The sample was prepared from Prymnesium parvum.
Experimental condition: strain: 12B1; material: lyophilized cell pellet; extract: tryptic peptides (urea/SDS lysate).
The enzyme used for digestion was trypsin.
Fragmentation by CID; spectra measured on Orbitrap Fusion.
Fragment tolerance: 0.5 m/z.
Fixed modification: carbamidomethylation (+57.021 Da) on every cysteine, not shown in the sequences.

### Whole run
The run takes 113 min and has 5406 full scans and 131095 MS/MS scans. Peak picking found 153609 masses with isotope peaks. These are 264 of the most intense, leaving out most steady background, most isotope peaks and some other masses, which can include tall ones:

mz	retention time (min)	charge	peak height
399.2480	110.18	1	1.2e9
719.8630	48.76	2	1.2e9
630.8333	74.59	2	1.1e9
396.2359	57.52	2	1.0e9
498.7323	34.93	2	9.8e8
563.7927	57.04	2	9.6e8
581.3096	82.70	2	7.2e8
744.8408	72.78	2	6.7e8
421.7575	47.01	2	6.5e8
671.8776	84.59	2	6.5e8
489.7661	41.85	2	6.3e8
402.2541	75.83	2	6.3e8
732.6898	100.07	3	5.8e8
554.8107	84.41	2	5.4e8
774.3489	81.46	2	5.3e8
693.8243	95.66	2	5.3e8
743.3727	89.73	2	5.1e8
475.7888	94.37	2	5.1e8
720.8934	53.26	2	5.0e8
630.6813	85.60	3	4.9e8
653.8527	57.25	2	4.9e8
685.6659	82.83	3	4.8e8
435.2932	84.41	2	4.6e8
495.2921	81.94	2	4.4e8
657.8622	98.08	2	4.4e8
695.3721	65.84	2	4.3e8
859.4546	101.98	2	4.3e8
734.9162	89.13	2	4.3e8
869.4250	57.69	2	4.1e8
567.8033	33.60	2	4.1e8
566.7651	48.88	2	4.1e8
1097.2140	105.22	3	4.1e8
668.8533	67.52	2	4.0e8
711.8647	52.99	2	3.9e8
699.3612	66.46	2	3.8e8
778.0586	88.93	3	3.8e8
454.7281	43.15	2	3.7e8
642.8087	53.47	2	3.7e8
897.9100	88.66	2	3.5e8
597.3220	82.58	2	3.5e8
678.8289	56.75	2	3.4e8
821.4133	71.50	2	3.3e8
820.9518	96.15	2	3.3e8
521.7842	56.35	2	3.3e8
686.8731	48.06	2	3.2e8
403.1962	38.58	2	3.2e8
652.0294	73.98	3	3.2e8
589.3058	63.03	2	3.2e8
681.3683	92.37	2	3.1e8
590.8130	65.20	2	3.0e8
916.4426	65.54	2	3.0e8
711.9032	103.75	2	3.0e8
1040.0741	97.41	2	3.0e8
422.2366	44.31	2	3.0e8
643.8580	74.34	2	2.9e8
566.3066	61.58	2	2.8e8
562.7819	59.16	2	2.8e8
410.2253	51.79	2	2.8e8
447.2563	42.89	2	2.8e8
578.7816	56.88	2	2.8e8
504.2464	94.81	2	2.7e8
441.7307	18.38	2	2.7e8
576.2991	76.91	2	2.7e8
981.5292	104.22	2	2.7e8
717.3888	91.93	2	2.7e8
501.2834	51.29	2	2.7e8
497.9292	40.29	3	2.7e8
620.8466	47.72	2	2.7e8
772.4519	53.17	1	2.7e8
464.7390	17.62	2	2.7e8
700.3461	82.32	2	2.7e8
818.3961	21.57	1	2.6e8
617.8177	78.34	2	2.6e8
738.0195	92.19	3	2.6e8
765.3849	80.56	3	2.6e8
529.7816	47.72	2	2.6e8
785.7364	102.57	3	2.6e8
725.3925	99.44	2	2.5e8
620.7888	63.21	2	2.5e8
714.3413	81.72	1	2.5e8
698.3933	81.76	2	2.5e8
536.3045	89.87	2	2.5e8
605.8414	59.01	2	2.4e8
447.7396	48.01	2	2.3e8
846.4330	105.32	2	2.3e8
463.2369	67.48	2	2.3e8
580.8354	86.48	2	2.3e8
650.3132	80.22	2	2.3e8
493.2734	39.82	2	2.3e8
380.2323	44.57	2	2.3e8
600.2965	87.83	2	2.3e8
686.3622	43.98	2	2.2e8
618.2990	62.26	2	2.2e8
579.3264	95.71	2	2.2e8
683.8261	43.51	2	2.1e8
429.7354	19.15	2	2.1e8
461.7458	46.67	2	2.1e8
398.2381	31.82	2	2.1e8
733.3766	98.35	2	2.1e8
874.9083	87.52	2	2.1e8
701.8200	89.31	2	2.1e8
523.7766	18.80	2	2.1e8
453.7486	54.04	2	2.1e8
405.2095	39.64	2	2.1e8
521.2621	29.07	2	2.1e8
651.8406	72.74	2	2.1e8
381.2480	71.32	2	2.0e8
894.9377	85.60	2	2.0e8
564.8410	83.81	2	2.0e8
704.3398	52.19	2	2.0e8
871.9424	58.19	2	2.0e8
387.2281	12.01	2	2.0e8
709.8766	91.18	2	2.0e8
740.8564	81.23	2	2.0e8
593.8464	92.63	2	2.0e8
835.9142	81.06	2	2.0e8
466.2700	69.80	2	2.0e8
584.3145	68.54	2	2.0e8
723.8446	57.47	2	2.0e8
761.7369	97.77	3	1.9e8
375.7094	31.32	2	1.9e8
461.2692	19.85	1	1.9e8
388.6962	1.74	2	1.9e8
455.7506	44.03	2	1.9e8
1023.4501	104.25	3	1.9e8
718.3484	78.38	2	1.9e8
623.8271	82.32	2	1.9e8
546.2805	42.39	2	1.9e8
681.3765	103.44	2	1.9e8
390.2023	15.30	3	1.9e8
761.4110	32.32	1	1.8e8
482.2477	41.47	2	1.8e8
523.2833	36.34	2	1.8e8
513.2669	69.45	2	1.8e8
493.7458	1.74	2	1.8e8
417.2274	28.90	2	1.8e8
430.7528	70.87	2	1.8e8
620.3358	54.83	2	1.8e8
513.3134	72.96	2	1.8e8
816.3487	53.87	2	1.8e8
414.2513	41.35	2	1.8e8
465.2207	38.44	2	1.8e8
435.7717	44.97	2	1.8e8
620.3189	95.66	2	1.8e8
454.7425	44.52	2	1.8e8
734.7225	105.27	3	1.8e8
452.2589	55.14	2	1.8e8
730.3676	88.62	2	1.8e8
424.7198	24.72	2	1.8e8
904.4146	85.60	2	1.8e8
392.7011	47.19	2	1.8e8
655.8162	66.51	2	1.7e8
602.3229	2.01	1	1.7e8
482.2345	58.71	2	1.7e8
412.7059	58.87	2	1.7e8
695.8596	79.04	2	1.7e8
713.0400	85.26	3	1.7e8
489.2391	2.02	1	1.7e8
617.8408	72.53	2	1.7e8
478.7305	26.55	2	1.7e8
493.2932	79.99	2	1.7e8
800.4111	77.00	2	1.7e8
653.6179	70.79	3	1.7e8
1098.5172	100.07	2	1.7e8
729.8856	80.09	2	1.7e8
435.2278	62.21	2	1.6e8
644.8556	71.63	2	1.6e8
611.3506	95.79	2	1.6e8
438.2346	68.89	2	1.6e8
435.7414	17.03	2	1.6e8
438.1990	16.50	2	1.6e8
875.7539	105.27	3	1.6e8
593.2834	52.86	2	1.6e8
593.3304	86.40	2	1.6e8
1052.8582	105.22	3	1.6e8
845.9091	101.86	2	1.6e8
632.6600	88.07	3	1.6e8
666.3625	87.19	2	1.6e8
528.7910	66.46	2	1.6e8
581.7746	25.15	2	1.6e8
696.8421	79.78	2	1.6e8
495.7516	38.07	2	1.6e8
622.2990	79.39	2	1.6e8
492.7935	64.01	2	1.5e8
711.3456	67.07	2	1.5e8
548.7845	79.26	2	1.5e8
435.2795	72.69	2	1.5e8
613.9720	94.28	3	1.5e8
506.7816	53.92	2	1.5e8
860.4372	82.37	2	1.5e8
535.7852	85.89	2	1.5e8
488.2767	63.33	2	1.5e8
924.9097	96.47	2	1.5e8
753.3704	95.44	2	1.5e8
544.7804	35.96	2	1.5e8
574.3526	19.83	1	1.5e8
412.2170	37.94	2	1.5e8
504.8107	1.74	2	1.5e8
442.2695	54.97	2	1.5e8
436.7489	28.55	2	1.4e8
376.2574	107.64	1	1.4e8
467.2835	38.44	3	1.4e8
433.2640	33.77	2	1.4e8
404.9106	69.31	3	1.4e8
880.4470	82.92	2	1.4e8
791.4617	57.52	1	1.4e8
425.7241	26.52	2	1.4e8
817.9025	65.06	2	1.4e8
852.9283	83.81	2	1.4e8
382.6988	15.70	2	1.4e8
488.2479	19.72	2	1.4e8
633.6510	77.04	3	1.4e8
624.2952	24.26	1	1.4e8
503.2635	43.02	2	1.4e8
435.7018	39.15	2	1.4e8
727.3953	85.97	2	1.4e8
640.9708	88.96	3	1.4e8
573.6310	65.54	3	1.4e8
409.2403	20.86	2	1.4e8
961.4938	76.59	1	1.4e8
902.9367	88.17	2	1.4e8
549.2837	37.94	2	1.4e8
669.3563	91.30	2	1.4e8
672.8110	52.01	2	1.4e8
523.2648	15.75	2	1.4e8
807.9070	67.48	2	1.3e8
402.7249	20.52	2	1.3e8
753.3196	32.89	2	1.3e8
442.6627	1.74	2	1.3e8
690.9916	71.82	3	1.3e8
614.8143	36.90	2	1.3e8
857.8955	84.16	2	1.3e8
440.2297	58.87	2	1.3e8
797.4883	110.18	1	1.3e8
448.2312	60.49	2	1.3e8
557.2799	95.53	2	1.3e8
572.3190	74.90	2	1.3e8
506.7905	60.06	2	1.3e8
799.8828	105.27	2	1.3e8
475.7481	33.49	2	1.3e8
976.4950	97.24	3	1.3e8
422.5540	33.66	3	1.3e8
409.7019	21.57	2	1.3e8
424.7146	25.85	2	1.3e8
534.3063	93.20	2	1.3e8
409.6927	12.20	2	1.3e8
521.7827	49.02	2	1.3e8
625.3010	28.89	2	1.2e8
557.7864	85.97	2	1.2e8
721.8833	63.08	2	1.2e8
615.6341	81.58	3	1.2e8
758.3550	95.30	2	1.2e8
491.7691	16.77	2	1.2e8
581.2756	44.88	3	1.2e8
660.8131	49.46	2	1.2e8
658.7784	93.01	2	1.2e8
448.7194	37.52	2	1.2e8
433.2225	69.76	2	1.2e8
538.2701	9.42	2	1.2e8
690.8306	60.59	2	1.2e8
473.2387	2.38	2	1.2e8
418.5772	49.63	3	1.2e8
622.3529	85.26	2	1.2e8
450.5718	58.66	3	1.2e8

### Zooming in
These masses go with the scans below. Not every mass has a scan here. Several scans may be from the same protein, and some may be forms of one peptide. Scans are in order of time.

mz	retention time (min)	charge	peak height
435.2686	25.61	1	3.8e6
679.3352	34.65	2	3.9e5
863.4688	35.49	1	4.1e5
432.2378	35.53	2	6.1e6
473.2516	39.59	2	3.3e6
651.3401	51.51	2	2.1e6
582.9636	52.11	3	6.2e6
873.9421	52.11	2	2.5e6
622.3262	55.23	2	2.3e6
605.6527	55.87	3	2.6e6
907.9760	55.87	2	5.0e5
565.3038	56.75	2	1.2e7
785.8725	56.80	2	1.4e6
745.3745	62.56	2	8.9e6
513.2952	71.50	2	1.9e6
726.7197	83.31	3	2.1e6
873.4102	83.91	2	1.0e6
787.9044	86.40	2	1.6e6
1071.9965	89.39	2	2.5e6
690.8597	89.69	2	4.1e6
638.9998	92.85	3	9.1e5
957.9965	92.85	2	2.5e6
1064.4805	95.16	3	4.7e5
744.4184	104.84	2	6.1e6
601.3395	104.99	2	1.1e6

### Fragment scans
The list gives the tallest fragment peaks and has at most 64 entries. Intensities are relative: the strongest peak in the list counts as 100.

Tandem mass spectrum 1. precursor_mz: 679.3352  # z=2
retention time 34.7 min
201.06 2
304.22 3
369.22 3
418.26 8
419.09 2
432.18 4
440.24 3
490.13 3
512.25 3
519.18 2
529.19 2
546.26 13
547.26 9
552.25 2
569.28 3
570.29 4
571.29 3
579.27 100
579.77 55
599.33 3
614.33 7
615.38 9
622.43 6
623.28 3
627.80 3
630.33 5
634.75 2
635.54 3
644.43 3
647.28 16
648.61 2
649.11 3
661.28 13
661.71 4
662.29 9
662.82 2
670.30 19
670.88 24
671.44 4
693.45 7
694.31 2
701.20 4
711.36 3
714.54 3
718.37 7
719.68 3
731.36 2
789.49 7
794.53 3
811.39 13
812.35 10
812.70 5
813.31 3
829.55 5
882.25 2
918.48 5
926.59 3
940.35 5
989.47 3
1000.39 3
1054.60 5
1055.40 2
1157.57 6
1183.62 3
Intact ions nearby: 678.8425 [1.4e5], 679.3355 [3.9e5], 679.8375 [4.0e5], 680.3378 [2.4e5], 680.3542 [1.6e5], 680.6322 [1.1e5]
Best hit: SIPAAEAATQNER [99%]
Ion assignments: 201.06 is b2, 304.22 is y2, 369.22 is b4, 418.26 is y3, 419.09 is y3 M+1, 440.24 is b5, 529.19 is y4-NH3, 546.26 is y4, 569.28 is b6, 579.27 is y11 2+, 622.43 is b7-H2O, 623.28 is b7-H2O M+1, 630.33 is y5-NH3, 647.28 is y5, 670.30 is prec-H2O 2+, 693.45 is b8-H2O, 694.31 is b8-H2O M+1, 711.36 is b8, 718.37 is y6, 789.49 is y7, 794.53 is b9-H2O, 918.48 is y8, 940.35 is b10, 989.47 is y9, 1054.60 is b11, 1157.57 is y11, 1183.62 is b12

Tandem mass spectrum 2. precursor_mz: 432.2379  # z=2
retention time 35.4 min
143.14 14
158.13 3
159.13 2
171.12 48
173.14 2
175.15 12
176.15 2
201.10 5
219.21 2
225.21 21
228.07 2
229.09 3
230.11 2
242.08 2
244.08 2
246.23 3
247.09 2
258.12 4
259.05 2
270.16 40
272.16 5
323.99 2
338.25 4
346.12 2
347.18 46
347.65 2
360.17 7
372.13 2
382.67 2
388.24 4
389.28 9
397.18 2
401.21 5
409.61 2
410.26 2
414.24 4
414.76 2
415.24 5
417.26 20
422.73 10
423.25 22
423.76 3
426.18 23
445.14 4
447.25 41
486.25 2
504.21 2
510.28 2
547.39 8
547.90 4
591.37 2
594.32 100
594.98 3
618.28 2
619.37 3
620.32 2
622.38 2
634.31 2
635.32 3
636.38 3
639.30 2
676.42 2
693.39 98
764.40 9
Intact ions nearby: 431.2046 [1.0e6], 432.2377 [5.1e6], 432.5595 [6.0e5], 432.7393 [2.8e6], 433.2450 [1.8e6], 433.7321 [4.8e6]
Best hit: VAVFSNAR [99%]
Ion assignments: 143.14 is a2, 158.13 is y1-NH3, 171.12 is b2, 175.15 is y1, 229.09 is y2-NH3, 246.23 is y2, 270.16 is b3, 347.18 is y6 2+, 360.17 is y3, 382.67 is y7 2+, 389.28 is a4, 417.26 is b4, 423.25 is prec-H2O 2+, 447.25 is y4, 594.32 is y5, 618.28 is b6, 693.39 is y6, 764.40 is y7

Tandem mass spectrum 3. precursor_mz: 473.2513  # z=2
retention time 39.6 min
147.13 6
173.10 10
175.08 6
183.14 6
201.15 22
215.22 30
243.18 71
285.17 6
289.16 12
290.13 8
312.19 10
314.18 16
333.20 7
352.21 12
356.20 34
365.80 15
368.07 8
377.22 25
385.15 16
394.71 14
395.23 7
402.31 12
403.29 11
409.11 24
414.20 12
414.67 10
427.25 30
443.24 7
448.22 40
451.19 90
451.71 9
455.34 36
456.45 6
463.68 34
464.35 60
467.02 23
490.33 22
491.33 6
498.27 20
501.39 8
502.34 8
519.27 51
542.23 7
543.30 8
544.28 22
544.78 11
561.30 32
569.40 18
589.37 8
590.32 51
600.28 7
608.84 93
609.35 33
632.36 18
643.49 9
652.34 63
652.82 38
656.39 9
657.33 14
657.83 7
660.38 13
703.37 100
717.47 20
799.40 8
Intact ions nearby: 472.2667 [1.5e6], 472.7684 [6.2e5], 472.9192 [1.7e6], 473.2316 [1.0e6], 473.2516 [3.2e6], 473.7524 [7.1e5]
Best hit: LELAAASDR [99%]
Ion assignments: 175.08 is y1, 215.22 is a2, 243.18 is b2, 290.13 is y2, 352.21 is y7 2+, 356.20 is b3, 377.22 is y3, 427.25 is b4, 448.22 is y4, 464.35 is prec-H2O 2+, 498.27 is b5, 519.27 is y5, 569.40 is b6, 590.32 is y6, 656.39 is b7, 703.37 is y7

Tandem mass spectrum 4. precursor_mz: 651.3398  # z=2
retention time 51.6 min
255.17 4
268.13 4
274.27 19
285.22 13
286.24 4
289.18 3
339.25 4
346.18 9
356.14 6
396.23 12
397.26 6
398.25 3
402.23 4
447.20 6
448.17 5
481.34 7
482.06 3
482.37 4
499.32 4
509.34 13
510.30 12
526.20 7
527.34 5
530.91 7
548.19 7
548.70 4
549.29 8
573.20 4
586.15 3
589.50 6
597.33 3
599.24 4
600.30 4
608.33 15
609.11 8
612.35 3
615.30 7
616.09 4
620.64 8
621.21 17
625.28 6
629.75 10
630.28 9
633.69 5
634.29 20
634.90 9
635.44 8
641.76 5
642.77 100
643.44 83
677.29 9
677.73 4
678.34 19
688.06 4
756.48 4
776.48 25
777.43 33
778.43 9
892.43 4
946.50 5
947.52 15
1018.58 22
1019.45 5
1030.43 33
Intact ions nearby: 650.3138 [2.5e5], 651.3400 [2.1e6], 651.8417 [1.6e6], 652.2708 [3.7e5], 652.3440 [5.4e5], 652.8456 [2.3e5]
Best hit: QGVAGIVETTGNR [99%]
Ion assignments: 268.13 is b3-NH3, 285.22 is b3, 289.18 is y2, 346.18 is y3, 356.14 is b4, 396.23 is b5-NH3, 447.20 is y4, 509.34 is b6-NH3 or y10 2+, 526.20 is b6, 548.19 is y5, 608.33 is b7-NH3, 625.28 is b7, 642.77 is prec-H2O 2+, 677.29 is y6, 776.48 is y7, 946.50 is y9

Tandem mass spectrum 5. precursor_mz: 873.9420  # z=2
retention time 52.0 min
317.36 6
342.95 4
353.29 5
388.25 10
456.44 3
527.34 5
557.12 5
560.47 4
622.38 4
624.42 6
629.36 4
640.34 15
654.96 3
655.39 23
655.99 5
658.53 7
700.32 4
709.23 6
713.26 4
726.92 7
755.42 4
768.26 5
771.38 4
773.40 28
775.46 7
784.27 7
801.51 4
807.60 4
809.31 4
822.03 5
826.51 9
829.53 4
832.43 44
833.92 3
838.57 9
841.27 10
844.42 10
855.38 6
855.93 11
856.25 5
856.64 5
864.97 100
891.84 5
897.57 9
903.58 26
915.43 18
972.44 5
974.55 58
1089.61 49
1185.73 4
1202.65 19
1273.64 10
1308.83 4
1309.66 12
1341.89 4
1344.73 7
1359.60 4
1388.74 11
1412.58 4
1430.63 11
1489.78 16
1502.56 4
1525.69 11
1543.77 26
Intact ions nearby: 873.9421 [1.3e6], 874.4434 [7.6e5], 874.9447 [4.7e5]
Best hit: EKTDALDAAGNTTAAIGK [99%]
Ion assignments: 317.36 is y3, 388.25 is y4, 527.34 is b5-H2O, 560.47 is y6, 640.34 is b6-H2O, 755.42 is b7-H2O, 773.40 is b7, 775.46 is y8, 826.51 is b8-H2O, 832.43 is y9, 844.42 is b8, 864.97 is prec-H2O 2+, 897.57 is b9-H2O, 903.58 is y10, 915.43 is b9, 972.44 is b10, 974.55 is y11, 1089.61 is y12, 1202.65 is y13, 1273.64 is y14, 1359.60 is b14, 1388.74 is y15, 1430.63 is b15, 1489.78 is y16, 1525.69 is b16-H2O, 1543.77 is b16

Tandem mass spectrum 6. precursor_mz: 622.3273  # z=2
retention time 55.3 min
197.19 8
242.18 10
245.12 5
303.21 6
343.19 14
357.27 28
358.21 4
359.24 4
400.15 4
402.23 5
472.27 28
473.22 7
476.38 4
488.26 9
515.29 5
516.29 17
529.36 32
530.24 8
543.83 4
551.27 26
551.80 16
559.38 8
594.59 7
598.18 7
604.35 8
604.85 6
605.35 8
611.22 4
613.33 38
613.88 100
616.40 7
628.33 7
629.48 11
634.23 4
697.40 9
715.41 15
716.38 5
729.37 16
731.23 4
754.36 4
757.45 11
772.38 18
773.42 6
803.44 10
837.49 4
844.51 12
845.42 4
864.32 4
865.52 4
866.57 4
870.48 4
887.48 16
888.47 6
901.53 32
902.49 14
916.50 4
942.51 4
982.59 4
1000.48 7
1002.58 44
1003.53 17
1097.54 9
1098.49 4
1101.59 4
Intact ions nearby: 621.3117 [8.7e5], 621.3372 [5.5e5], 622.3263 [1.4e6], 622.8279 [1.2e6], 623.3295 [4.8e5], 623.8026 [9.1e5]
Best hit: AAVTGDTVGDPLK [99%]
Ion assignments: 242.18 is b3, 343.19 is b4, 357.27 is y3, 358.21 is y3 M+1, 400.15 is b5, 472.27 is y4, 473.22 is y4 M+1, 515.29 is b6, 529.36 is y5, 530.24 is y5 M+1, 551.27 is y11 2+, 613.33 is prec-H2O 2+, 616.40 is b7, 628.33 is y6, 697.40 is b8-H2O, 715.41 is b8, 716.38 is b8 M+1, 729.37 is y7, 754.36 is b9-H2O, 772.38 is b9, 773.42 is b9 M+1, 844.51 is y8, 845.42 is y8 M+1, 887.48 is b10, 888.47 is b10 M+1, 901.53 is y9, 902.49 is y9 M+1, 1002.58 is y10, 1003.53 is y10 M+1, 1097.54 is b12, 1098.49 is b12 M+1, 1101.59 is y11

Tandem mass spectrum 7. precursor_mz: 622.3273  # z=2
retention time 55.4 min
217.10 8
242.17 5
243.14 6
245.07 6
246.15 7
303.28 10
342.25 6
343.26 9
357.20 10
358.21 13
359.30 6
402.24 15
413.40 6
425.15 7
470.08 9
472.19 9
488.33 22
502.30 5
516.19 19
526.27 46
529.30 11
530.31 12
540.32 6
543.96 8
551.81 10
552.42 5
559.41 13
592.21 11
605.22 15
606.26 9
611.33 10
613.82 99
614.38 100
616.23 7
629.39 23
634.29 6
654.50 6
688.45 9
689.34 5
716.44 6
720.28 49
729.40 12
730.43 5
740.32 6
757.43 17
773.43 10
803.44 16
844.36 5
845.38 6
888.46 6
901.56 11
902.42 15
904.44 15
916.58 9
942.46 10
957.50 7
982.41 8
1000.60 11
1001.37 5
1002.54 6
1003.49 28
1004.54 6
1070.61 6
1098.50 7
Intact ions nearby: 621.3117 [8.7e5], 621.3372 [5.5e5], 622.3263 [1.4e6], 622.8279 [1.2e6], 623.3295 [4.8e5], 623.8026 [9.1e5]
Same precursor as scan 6 and at about the same time. Shared peaks include scan 6's b7, y3, y4, y5, y7, y8, y9 and y10.
Best hit: AAVTGDTVGDPLK [99%]
Ion assignments: 243.14 is y2-NH3, 343.26 is b4, 357.20 is y3, 472.19 is y4, 529.30 is y5, 611.33 is y6-NH3, 616.23 is b7, 729.40 is y7, 730.43 is y7 M+1, 844.36 is y8, 901.56 is y9, 1002.54 is y10

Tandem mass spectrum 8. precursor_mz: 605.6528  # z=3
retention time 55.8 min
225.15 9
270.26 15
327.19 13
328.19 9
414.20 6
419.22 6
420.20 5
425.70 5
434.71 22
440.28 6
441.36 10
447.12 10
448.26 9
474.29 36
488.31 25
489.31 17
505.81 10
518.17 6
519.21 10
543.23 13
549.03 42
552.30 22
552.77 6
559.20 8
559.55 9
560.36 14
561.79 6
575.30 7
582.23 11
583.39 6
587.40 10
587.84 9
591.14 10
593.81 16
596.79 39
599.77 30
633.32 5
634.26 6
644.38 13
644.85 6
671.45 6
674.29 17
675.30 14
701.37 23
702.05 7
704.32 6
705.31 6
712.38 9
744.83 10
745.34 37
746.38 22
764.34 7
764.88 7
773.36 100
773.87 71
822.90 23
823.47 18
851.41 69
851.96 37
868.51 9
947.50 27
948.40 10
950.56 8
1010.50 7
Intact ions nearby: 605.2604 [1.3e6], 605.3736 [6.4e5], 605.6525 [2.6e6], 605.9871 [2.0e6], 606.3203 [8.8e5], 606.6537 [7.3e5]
Best hit: IGVGSNALRPSSTTPAMR [99%]
Ion assignments: 270.26 is b3, 327.19 is b4, 414.20 is b5, 434.71 is b9 2+, 474.29 is y4, 549.03 is y16 3+, 552.30 is y10 2+, 575.30 is y5, 644.38 is y12 2+, 671.45 is b14 2+, 701.37 is y13 2+, 712.38 is b8, 745.34 is y14 2+, 773.36 is y15 2+, 822.90 is y16 2+, 851.41 is y17 2+, 868.51 is b9, 947.50 is y9, 948.40 is y9 M+1

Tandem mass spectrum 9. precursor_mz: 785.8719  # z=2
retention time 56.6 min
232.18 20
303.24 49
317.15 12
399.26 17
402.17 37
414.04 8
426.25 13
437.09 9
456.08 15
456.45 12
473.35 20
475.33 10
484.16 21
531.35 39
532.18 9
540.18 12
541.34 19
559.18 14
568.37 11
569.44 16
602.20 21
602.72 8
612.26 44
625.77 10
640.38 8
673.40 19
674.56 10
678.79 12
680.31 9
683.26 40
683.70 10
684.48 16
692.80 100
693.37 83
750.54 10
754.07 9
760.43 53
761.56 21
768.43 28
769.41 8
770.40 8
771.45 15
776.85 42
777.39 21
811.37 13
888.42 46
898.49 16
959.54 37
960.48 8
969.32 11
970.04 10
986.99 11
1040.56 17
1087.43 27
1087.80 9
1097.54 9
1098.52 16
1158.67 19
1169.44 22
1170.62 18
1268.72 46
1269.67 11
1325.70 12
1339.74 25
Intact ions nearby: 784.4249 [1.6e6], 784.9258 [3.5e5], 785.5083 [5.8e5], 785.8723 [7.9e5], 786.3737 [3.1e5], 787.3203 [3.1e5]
Best hit: ADPEAQAQSAAEVAGR [99%]
Ion assignments: 232.18 is y2, 303.24 is y3, 402.17 is y4, 484.16 is b5, 531.35 is y5, 532.18 is y5 M+1, 602.20 is y6, 612.26 is b6, 673.40 is y7, 674.56 is y7 M+1, 683.26 is b7, 692.80 is y14 2+, 750.54 is y15 2+, 760.43 is y8, 761.56 is y8 M+1, 776.85 is prec-H2O 2+, 811.37 is b8, 888.42 is y9, 898.49 is b9, 959.54 is y10, 960.48 is y10 M+1, 969.32 is b10, 1040.56 is b11, 1087.43 is y11, 1158.67 is y12, 1169.44 is b12, 1170.62 is b12 M+1, 1268.72 is b13, 1269.67 is b13 M+1, 1339.74 is b14

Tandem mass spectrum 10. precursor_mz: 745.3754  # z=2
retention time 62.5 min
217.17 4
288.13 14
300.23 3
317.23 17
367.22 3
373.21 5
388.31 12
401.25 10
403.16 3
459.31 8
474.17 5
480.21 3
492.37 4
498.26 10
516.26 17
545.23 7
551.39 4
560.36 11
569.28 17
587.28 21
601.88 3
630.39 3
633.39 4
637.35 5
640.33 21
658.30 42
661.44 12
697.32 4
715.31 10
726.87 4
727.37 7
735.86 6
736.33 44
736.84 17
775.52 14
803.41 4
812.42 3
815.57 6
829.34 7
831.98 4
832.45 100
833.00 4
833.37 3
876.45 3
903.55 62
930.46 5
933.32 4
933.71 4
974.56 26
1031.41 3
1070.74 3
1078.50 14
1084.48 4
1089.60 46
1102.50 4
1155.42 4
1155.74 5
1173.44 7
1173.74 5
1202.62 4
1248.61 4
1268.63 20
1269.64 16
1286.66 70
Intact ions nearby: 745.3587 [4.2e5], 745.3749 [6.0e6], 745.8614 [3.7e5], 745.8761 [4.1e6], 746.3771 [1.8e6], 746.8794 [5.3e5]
Compared with scan 5, this peptide measures about 257.13 Da lighter. Recurring here: that scan's y4, y6, y8, y9, y10, y11, y12 and y13. Moved by the same mass: scan 5's b7 to 516.26 (b5 here), b8 to 587.28 (b6 here), b9 to 658.30 (b7 here), b10 to 715.31 (b8 here), b14 to 1102.50 (b12 here).
Best hit: TDALDAAGNTTAAIGK [99%]
Ion assignments: 217.17 is b2, 288.13 is b3, 300.23 is y3-NH3, 317.23 is y3, 373.21 is a4, 388.31 is y4, 401.25 is b4, 459.31 is y5, 498.26 is b5-H2O, 516.26 is b5, 560.36 is y6, 569.28 is b6-H2O, 587.28 is b6, 601.88 is y13 2+, 630.39 is a7, 637.35 is y14 2+, 640.33 is b7-H2O, 658.30 is b7, 661.44 is y7, 697.32 is b8-H2O, 715.31 is b8, 736.33 is prec-H2O 2+, 775.52 is y8, 812.42 is b9-NH3, 829.34 is b9, 832.45 is y9, 903.55 is y10, 930.46 is b10, 974.56 is y11, 1031.41 is b11, 1084.48 is b12-H2O, 1089.60 is y12, 1102.50 is b12, 1173.44 is b13, 1202.62 is y13, 1268.63 is b14-H2O, 1286.66 is b14

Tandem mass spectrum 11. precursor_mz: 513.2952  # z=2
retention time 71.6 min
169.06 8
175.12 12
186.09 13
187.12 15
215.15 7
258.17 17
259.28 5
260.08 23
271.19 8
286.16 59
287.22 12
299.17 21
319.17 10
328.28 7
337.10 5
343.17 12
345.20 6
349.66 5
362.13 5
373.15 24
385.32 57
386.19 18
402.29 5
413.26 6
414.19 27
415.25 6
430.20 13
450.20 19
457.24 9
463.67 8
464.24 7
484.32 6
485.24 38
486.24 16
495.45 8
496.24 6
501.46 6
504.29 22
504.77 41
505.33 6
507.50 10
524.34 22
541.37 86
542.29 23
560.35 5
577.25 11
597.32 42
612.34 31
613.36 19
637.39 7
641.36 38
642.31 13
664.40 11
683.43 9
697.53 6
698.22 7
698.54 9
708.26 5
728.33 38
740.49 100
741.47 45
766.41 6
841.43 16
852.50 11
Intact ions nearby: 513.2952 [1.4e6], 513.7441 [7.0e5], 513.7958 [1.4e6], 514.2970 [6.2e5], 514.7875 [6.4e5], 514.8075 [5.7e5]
Best hit: VWGAAGVPLR [99%]
Ion assignments: 175.12 is y1, 258.17 is a2, 271.19 is y2-NH3 or y5 2+, 286.16 is b2, 343.17 is b3, 385.32 is y3, 414.19 is b4, 415.25 is b4 M+1, 457.24 is a5, 484.32 is y4, 485.24 is b5, 486.24 is b5 M+1, 504.77 is prec-H2O 2+, 524.34 is y5-NH3 or b6-H2O, 541.37 is y5, 612.34 is y6, 641.36 is b7, 642.31 is b7 M+1, 683.43 is y7, 740.49 is y8, 741.47 is y8 M+1

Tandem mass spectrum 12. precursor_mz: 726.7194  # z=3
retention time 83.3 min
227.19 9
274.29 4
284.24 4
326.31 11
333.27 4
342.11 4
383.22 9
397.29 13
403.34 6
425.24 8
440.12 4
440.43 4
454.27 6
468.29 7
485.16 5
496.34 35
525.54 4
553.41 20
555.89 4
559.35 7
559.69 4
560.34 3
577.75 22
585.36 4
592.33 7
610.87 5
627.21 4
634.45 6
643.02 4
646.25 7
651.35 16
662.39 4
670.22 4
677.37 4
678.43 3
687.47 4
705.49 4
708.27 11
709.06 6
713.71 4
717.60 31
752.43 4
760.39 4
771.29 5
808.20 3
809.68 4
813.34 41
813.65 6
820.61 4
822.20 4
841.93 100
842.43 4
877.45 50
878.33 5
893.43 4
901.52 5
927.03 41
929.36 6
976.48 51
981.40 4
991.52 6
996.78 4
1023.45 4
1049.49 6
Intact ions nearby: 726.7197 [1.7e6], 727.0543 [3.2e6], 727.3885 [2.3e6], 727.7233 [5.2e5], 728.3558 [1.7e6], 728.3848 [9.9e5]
Best hit: LIVVAGPPSTHDPAATLEYAR [99%]
Ion assignments: 227.19 is b2, 326.31 is b3 or y5 2+, 397.29 is a4, 425.24 is b4, 496.34 is b5, 553.41 is b6, 643.02 is b13 2+, 651.35 is y5, 752.43 is y6, 813.34 is y15 2+, 841.93 is y16 2+, 877.45 is y17 2+, 927.03 is y18 2+, 976.48 is y19 2+, 991.52 is y9

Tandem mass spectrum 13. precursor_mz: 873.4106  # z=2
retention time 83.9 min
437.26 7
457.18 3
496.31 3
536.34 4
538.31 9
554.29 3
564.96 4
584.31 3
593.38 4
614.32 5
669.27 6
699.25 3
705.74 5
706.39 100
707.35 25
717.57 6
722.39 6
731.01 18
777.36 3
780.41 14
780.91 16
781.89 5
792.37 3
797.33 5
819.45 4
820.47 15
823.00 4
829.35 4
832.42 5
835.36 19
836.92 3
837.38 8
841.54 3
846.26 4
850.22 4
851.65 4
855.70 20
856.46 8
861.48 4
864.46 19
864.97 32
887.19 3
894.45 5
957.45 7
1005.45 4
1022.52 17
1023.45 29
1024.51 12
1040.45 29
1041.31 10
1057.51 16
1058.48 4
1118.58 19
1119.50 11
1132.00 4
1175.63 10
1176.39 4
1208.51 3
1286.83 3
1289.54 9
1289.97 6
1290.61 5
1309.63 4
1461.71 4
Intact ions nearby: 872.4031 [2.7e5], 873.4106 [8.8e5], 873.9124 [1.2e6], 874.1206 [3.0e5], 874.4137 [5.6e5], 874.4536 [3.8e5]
Best hit: SVVGNGGGPWEPATFDR [99%]
Ion assignments: 437.26 is y3, 457.18 is b5, 496.31 is b6-H2O, 538.31 is y4, 554.29 is b7-NH3, 706.39 is y6, 731.01 is y14 2+, 780.41 is y15 2+, 835.36 is y7, 864.46 is prec-H2O 2+, 894.45 is b10-NH3, 1022.52 is b11-H2O, 1023.45 is b11-NH3, 1024.51 is b11-NH3 M+1, 1040.45 is b11, 1041.31 is b11 M+1, 1118.58 is y9, 1119.50 is y9 M+1, 1175.63 is y10, 1208.51 is b13, 1289.54 is y12, 1309.63 is b14

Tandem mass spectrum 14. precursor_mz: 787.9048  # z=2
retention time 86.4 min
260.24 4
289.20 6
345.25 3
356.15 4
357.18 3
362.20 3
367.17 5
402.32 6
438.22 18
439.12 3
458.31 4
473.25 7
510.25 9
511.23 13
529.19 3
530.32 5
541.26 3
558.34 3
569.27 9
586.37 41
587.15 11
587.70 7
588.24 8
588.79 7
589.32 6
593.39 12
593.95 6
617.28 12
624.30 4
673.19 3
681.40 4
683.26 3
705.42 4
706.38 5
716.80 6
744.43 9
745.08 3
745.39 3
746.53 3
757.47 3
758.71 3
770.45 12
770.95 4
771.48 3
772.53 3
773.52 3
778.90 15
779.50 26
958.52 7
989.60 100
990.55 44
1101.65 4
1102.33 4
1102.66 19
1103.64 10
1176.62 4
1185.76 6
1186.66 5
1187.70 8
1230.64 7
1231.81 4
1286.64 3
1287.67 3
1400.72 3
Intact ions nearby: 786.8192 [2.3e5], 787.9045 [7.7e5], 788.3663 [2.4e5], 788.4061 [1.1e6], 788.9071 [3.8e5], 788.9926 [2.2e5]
Best hit: AAAMQLPFQSQINR [99%]
Ion assignments: 289.20 is y2, 345.25 is b4, 402.32 is y3, 438.22 is y7-H2O 2+ or y7-NH3 2+, 473.25 is b5, 530.32 is y4, 558.34 is a6, 569.27 is b6-NH3, 586.37 is b6, 617.28 is y5, 681.40 is y11 2+, 683.26 is b7, 745.39 is y6, 778.90 is prec-H2O 2+, 958.52 is b9, 989.60 is y8, 990.55 is y8 M+1, 1102.66 is y9, 1103.64 is y9 M+1, 1230.64 is y10, 1231.81 is y10 M+1, 1286.64 is b12, 1287.67 is b12 M+1, 1400.72 is b13

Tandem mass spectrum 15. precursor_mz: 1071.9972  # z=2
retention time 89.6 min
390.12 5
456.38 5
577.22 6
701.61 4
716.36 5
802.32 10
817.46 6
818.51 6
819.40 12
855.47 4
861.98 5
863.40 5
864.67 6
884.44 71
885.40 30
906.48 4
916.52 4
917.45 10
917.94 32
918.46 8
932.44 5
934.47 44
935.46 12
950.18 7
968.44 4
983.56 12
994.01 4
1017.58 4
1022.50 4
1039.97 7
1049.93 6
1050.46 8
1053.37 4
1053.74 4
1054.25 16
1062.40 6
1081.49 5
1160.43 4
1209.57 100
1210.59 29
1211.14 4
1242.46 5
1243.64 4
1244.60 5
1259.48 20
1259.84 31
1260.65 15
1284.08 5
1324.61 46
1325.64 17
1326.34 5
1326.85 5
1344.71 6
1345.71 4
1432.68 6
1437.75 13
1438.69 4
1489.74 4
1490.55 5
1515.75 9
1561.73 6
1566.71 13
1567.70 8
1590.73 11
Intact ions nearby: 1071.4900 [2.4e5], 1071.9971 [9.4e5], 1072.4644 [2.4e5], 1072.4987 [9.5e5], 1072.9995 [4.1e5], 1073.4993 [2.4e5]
Best hit: YNEAVELDPEVPAYYTNR [99%]
Ion assignments: 390.12 is b3-NH3, 577.22 is b5, 716.36 is y5, 802.32 is b7-NH3, 819.40 is b7, 884.44 is y7, 885.40 is y7 M+1, 906.48 is a8, 916.52 is b8-H2O, 917.45 is b8-NH3, 934.47 is b8, 935.46 is b8 M+1, 983.56 is y8, 1160.43 is b10, 1209.57 is y10, 1210.59 is y10 M+1, 1259.48 is b11, 1324.61 is y11, 1325.64 is y11 M+1, 1437.75 is y12, 1438.69 is y12 M+1, 1566.71 is y13, 1567.70 is y13 M+1, 1590.73 is b14

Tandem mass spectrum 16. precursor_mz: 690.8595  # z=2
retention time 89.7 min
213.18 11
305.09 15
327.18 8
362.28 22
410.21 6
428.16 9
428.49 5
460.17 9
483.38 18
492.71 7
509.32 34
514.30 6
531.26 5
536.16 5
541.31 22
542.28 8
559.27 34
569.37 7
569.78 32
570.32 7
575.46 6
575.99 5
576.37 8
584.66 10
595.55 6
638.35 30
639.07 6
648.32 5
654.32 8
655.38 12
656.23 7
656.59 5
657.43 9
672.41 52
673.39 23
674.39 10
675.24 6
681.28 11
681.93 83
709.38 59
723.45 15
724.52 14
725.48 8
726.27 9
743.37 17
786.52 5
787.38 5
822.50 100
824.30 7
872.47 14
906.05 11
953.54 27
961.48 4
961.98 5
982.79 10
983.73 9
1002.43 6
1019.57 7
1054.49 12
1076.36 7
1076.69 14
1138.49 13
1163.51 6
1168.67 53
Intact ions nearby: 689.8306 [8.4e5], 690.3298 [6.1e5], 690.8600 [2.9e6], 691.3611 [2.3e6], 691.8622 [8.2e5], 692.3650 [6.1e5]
Best hit: LVNTMLAEFGSAK [99%]
Ion assignments: 213.18 is b2, 305.09 is y3, 327.18 is b3, 362.28 is y4, 410.21 is b4-H2O, 428.16 is b4, 509.32 is y5, 531.26 is a5, 541.31 is b5-H2O, 559.27 is b5, 638.35 is y6, 654.32 is b6-H2O, 655.38 is b6-NH3, 672.41 is b6, 673.39 is b6 M+1, 681.93 is prec-H2O 2+, 709.38 is y7, 743.37 is b7, 822.50 is y8, 872.47 is b8, 953.54 is y9, 1019.57 is b9, 1054.49 is y10, 1076.69 is b10, 1163.51 is b11, 1168.67 is y11

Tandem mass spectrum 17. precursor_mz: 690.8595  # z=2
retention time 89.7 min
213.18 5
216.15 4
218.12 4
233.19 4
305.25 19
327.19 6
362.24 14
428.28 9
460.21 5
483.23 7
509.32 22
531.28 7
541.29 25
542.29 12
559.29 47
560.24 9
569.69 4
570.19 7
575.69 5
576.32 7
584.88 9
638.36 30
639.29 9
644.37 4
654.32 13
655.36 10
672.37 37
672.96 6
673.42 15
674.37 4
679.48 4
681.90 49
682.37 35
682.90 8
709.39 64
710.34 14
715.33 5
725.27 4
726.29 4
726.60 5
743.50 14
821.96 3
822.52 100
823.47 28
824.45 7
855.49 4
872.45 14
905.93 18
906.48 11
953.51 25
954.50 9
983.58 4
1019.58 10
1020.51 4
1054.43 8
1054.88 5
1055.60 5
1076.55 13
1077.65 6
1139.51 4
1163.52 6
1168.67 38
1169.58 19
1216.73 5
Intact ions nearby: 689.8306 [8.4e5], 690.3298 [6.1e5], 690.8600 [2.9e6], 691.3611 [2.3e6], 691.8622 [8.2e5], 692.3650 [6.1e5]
The same precursor as scan 16 and at about the same time. The peaks in common include that scan's y4, y5, y6, y7, y8, y9, y10 and y11.
Best hit: LVNTMLAEFGSAK [99%]
Ion assignments: 213.18 is b2, 218.12 is y2, 305.25 is y3, 327.19 is b3, 362.24 is y4, 428.28 is b4, 509.32 is y5, 531.28 is a5, 541.29 is b5-H2O, 559.29 is b5, 560.24 is b5 M+1, 584.88 is y11 2+, 638.36 is y6, 639.29 is y6 M+1, 644.37 is a6, 654.32 is b6-H2O, 672.37 is b6, 681.90 is prec-H2O 2+, 709.39 is y7, 710.34 is y7 M+1, 743.50 is b7, 822.52 is y8, 823.47 is y8 M+1, 855.49 is b8-NH3, 872.45 is b8, 953.51 is y9, 954.50 is y9 M+1, 1019.58 is b9, 1020.51 is b9 M+1, 1054.43 is y10, 1076.55 is b10, 1077.65 is b10 M+1, 1163.52 is b11, 1168.67 is y11, 1169.58 is y11 M+1, 1216.73 is b12-H2O

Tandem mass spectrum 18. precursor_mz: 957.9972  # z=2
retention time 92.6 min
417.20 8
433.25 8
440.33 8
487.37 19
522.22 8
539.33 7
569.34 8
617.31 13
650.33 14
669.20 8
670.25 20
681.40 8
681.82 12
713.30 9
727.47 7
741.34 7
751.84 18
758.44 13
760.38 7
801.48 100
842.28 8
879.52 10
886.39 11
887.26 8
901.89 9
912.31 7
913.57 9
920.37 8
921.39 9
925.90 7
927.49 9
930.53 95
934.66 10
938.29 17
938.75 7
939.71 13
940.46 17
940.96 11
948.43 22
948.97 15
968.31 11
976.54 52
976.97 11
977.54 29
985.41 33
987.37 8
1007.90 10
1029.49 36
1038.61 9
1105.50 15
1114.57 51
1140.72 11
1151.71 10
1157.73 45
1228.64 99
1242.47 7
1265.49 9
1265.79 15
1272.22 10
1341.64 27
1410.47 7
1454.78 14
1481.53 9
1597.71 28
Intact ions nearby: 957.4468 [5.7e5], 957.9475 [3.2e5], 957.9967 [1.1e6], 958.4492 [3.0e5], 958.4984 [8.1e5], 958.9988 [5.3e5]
Best hit: GSMNALIAQVEPSTVVNGK [99%]
Ion assignments: 417.20 is y4, 433.25 is a5, 617.31 is y6, 669.20 is b7-H2O, 670.25 is b7-NH3, 741.34 is b8-NH3, 758.44 is b8, 801.48 is y8, 886.39 is b9, 912.31 is y9-H2O, 930.53 is y9, 948.97 is prec-H2O 2+, 985.41 is b10, 1029.49 is y10, 1114.57 is b11, 1157.73 is y11, 1228.64 is y12, 1341.64 is y13, 1454.78 is y14, 1597.71 is b16

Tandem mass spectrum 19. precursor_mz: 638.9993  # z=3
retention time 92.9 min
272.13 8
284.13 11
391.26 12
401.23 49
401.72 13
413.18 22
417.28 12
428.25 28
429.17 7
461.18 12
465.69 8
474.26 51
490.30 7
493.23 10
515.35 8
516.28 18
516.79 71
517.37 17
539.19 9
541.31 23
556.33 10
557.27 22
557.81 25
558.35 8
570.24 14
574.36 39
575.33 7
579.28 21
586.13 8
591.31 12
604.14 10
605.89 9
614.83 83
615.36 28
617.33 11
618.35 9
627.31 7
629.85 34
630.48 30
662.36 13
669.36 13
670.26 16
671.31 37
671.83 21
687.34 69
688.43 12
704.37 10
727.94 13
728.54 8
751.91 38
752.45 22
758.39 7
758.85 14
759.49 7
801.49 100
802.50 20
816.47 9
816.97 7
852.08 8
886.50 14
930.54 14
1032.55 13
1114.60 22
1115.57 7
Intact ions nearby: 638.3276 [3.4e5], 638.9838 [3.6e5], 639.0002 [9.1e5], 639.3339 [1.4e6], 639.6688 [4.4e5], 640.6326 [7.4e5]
Same neutral mass as scan 18, at another charge and at about the same time. Recurring here: scan 18's b8, b9, b11, y4, y6, y8 and y9.
Best hit: GSMNALIAQVEPSTVVNGK [99%]
Ion assignments: 401.23 is y8 2+, 417.28 is y4, 461.18 is b5, 465.69 is y9 2+, 493.23 is b10 2+, 515.35 is y10 2+, 516.28 is y5, 556.33 is b6-H2O, 557.27 is b6-NH3, 557.81 is b11 2+, 574.36 is b6, 575.33 is b6 M+1, 579.28 is y11 2+, 614.83 is y12 2+, 617.33 is y6, 669.36 is b7-H2O, 671.31 is y13 2+, 687.34 is b7, 688.43 is b7 M+1, 704.37 is y7, 727.94 is y14 2+, 758.39 is b8, 801.49 is y8, 802.50 is y8 M+1, 886.50 is b9, 930.54 is y9, 1114.60 is b11, 1115.57 is b11 M+1

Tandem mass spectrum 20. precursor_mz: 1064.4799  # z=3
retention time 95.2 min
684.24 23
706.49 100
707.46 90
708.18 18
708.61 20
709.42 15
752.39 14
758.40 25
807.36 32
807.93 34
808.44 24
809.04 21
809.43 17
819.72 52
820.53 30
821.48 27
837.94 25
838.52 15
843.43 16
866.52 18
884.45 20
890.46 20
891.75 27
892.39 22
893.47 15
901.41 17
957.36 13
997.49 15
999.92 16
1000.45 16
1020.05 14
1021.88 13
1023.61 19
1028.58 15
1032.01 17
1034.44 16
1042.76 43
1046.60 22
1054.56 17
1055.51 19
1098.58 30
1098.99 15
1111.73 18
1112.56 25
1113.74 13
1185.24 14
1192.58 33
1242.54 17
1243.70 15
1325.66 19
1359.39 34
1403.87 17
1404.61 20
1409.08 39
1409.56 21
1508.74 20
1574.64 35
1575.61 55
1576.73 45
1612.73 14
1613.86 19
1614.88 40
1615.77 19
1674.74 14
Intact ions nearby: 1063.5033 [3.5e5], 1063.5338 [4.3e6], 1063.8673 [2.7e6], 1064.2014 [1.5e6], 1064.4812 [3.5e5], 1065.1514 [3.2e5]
Best hit: VFLDRPDGGAGSWSGAM[Oxidation]YDPDLDGSYAINK via the M+1 peak [60%]; or anything else [40%]
Ion assignments: 752.39 is y7, 843.43 is b7, 957.36 is b9, 999.92 is b19 2+, 1028.58 is b10, 1192.58 is y11, 1409.08 is b27 2+

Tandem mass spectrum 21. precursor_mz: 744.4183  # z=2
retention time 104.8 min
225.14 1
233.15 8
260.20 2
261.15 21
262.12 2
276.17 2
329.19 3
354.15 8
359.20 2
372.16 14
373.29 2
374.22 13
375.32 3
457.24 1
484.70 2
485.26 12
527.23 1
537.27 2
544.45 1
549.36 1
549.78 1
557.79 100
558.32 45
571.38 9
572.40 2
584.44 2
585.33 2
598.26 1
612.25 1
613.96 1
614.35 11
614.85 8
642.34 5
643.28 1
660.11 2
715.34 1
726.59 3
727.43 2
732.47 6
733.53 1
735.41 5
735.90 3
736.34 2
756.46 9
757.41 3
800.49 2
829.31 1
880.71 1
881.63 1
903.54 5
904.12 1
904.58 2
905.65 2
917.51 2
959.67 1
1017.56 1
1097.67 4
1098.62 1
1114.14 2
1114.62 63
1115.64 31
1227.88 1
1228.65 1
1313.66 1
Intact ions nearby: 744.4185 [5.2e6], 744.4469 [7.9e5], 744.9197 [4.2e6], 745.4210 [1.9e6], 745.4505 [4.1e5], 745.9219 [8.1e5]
Best hit: FLIPNFNAPVVTR [99%]
Ion assignments: 233.15 is a2, 261.15 is b2, 276.17 is y2, 374.22 is b3, 557.79 is y10 2+, 571.38 is y5, 572.40 is y5 M+1, 614.35 is y11 2+, 642.34 is y6, 643.28 is y6 M+1, 732.47 is b6, 733.53 is b6 M+1, 735.41 is prec-H2O 2+, 756.46 is y7, 757.41 is y7 M+1, 903.54 is y8, 917.51 is b8, 1097.67 is y10-NH3, 1098.62 is y10-NH3 M+1, 1114.62 is y10, 1115.64 is y10 M+1

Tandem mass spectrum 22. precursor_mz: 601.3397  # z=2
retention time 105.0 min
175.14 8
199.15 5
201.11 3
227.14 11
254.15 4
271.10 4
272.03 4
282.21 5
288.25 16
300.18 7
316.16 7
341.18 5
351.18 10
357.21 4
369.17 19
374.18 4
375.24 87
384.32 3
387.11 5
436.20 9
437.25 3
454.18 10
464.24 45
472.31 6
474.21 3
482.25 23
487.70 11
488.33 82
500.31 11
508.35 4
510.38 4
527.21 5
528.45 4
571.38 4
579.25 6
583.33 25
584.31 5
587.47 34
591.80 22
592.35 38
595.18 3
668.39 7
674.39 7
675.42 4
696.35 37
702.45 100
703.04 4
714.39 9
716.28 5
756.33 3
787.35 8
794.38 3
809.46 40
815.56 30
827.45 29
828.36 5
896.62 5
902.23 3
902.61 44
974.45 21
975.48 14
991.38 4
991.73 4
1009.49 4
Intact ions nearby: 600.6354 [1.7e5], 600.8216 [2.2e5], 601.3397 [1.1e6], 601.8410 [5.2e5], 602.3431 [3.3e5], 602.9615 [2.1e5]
Best hit: EGLSLDVLSLR [99%]
Ion assignments: 175.14 is y1, 282.21 is b3-H2O, 288.25 is y2, 300.18 is b3, 357.21 is y3-H2O, 369.17 is b4-H2O, 375.24 is y3, 387.11 is b4, 472.31 is a5, 482.25 is b5-H2O, 488.33 is y4, 500.31 is b5, 508.35 is y9 2+, 587.47 is y5, 592.35 is prec-H2O 2+, 696.35 is b7-H2O, 702.45 is y6, 714.39 is b7, 809.46 is b8-H2O, 815.56 is y7, 827.45 is b8, 828.36 is b8 M+1, 896.62 is b9-H2O, 902.61 is y8, 1009.49 is b10-H2O

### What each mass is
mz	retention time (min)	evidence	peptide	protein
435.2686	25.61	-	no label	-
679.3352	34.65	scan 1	SIPAAEAATQNER	H(+)-exporting diphosphatase (A0AB34K908)
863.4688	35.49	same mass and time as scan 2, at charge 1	VAVFSNAR	H(+)-exporting diphosphatase (A0AB34K908)
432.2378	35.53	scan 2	VAVFSNAR	H(+)-exporting diphosphatase (A0AB34K908)
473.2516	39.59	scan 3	LELAAASDR	ATPase F1/V1/A1 complex alpha/beta subunit nucleotide-binding domain-containing protein (A0AB34INF8)
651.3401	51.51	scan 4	QGVAGIVETTGNR	3-deoxy-7-phosphoheptulonate synthase (A0AB34JE75)
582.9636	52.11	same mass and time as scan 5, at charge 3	EKTDALDAAGNTTAAIGK	H(+)-exporting diphosphatase (A0AB34K908)
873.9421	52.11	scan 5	EKTDALDAAGNTTAAIGK	H(+)-exporting diphosphatase (A0AB34K908)
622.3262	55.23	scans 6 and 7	AAVTGDTVGDPLK	H(+)-exporting diphosphatase (A0AB34K908)
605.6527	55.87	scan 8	IGVGSNALRPSSTTPAMR	ATPase F1/V1/A1 complex alpha/beta subunit nucleotide-binding domain-containing protein (A0AB34INF8)
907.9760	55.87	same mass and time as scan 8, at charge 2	IGVGSNALRPSSTTPAMR	ATPase F1/V1/A1 complex alpha/beta subunit nucleotide-binding domain-containing protein (A0AB34INF8)
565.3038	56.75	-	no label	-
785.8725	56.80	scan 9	ADPEAQAQSAAEVAGR	3-deoxy-7-phosphoheptulonate synthase (A0AB34JE75)
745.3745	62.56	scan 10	TDALDAAGNTTAAIGK	H(+)-exporting diphosphatase (A0AB34K908)
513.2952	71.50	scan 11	VWGAAGVPLR	very-long-chain (3R)-3-hydroxyacyl-CoA dehydratase (A0AB34IUV9)
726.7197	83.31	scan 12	LIVVAGPPSTHDPAATLEYAR	3-deoxy-7-phosphoheptulonate synthase (A0AB34JE75)
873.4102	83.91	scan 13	SVVGNGGGPWEPATFDR	Vacuolar protein sorting-associated protein 45 (A0AB34IJQ6)
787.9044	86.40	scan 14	AAAMQLPFQSQINR	EF-hand domain-containing protein (A0AB34K7X4)
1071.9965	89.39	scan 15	YNEAVELDPEVPAYYTNR	Serine/threonine-protein phosphatase T (A0AB34JIW5)
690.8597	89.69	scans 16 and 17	LVNTMLAEFGSAK	Vacuolar protein sorting-associated protein 45 (A0AB34IJQ6)
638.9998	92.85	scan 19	GSMNALIAQVEPSTVVNGK	H(+)-exporting diphosphatase (A0AB34K908)
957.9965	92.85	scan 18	GSMNALIAQVEPSTVVNGK	H(+)-exporting diphosphatase (A0AB34K908)
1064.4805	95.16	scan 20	VFLDRPDGGAGSWSGAM[Oxidation]YDPDLDGSYAINK via the M+1 peak (uncertain)	3-deoxy-7-phosphoheptulonate synthase (A0AB34JE75), if the peptide is right
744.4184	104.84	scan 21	FLIPNFNAPVVTR	very-long-chain (3R)-3-hydroxyacyl-CoA dehydratase (A0AB34IUV9)
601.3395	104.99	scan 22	EGLSLDVLSLR	EF-hand domain-containing protein (A0AB34K7X4)

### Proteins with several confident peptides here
- Scans 1, 2, 5, 6, 7, 10, 18 and 19: 6 peptides of H(+)-exporting diphosphatase (AB1Y20_001692, A0AB34K908). These scans cover residues 65-77, 155-162, 538-555, 721-739 and 750-762 of its 889 residues.
- Scans 3 and 8: 2 peptides of ATPase F1/V1/A1 complex alpha/beta subunit nucleotide-binding domain-containing protein (AB1Y20_011074, A0AB34INF8). These scans cover residues 463-480 and 488-496 of its 624 residues.
- Scans 4, 9 and 12: 3 peptides of 3-deoxy-7-phosphoheptulonate synthase (AB1Y20_003463, A0AB34JE75). These scans cover residues 67-87, 600-612 and 653-668 of its 741 residues. Scan 20 may belong here too.
- Scans 11 and 21: 2 peptides of very-long-chain (3R)-3-hydroxyacyl-CoA dehydratase (AB1Y20_007234, A0AB34IUV9). These scans cover residues 40-49 and 592-604 of its 768 residues.
- Scans 13, 16 and 17: 2 peptides of Vacuolar protein sorting-associated protein 45 (AB1Y20_012903, A0AB34IJQ6). These scans cover residues 274-290 and 549-561 of its 739 residues.
- Scans 14 and 22: 2 peptides of EF-hand domain-containing protein (AB1Y20_001298, A0AB34K7X4). These scans cover residues 255-268 and 298-308 of its 346 residues.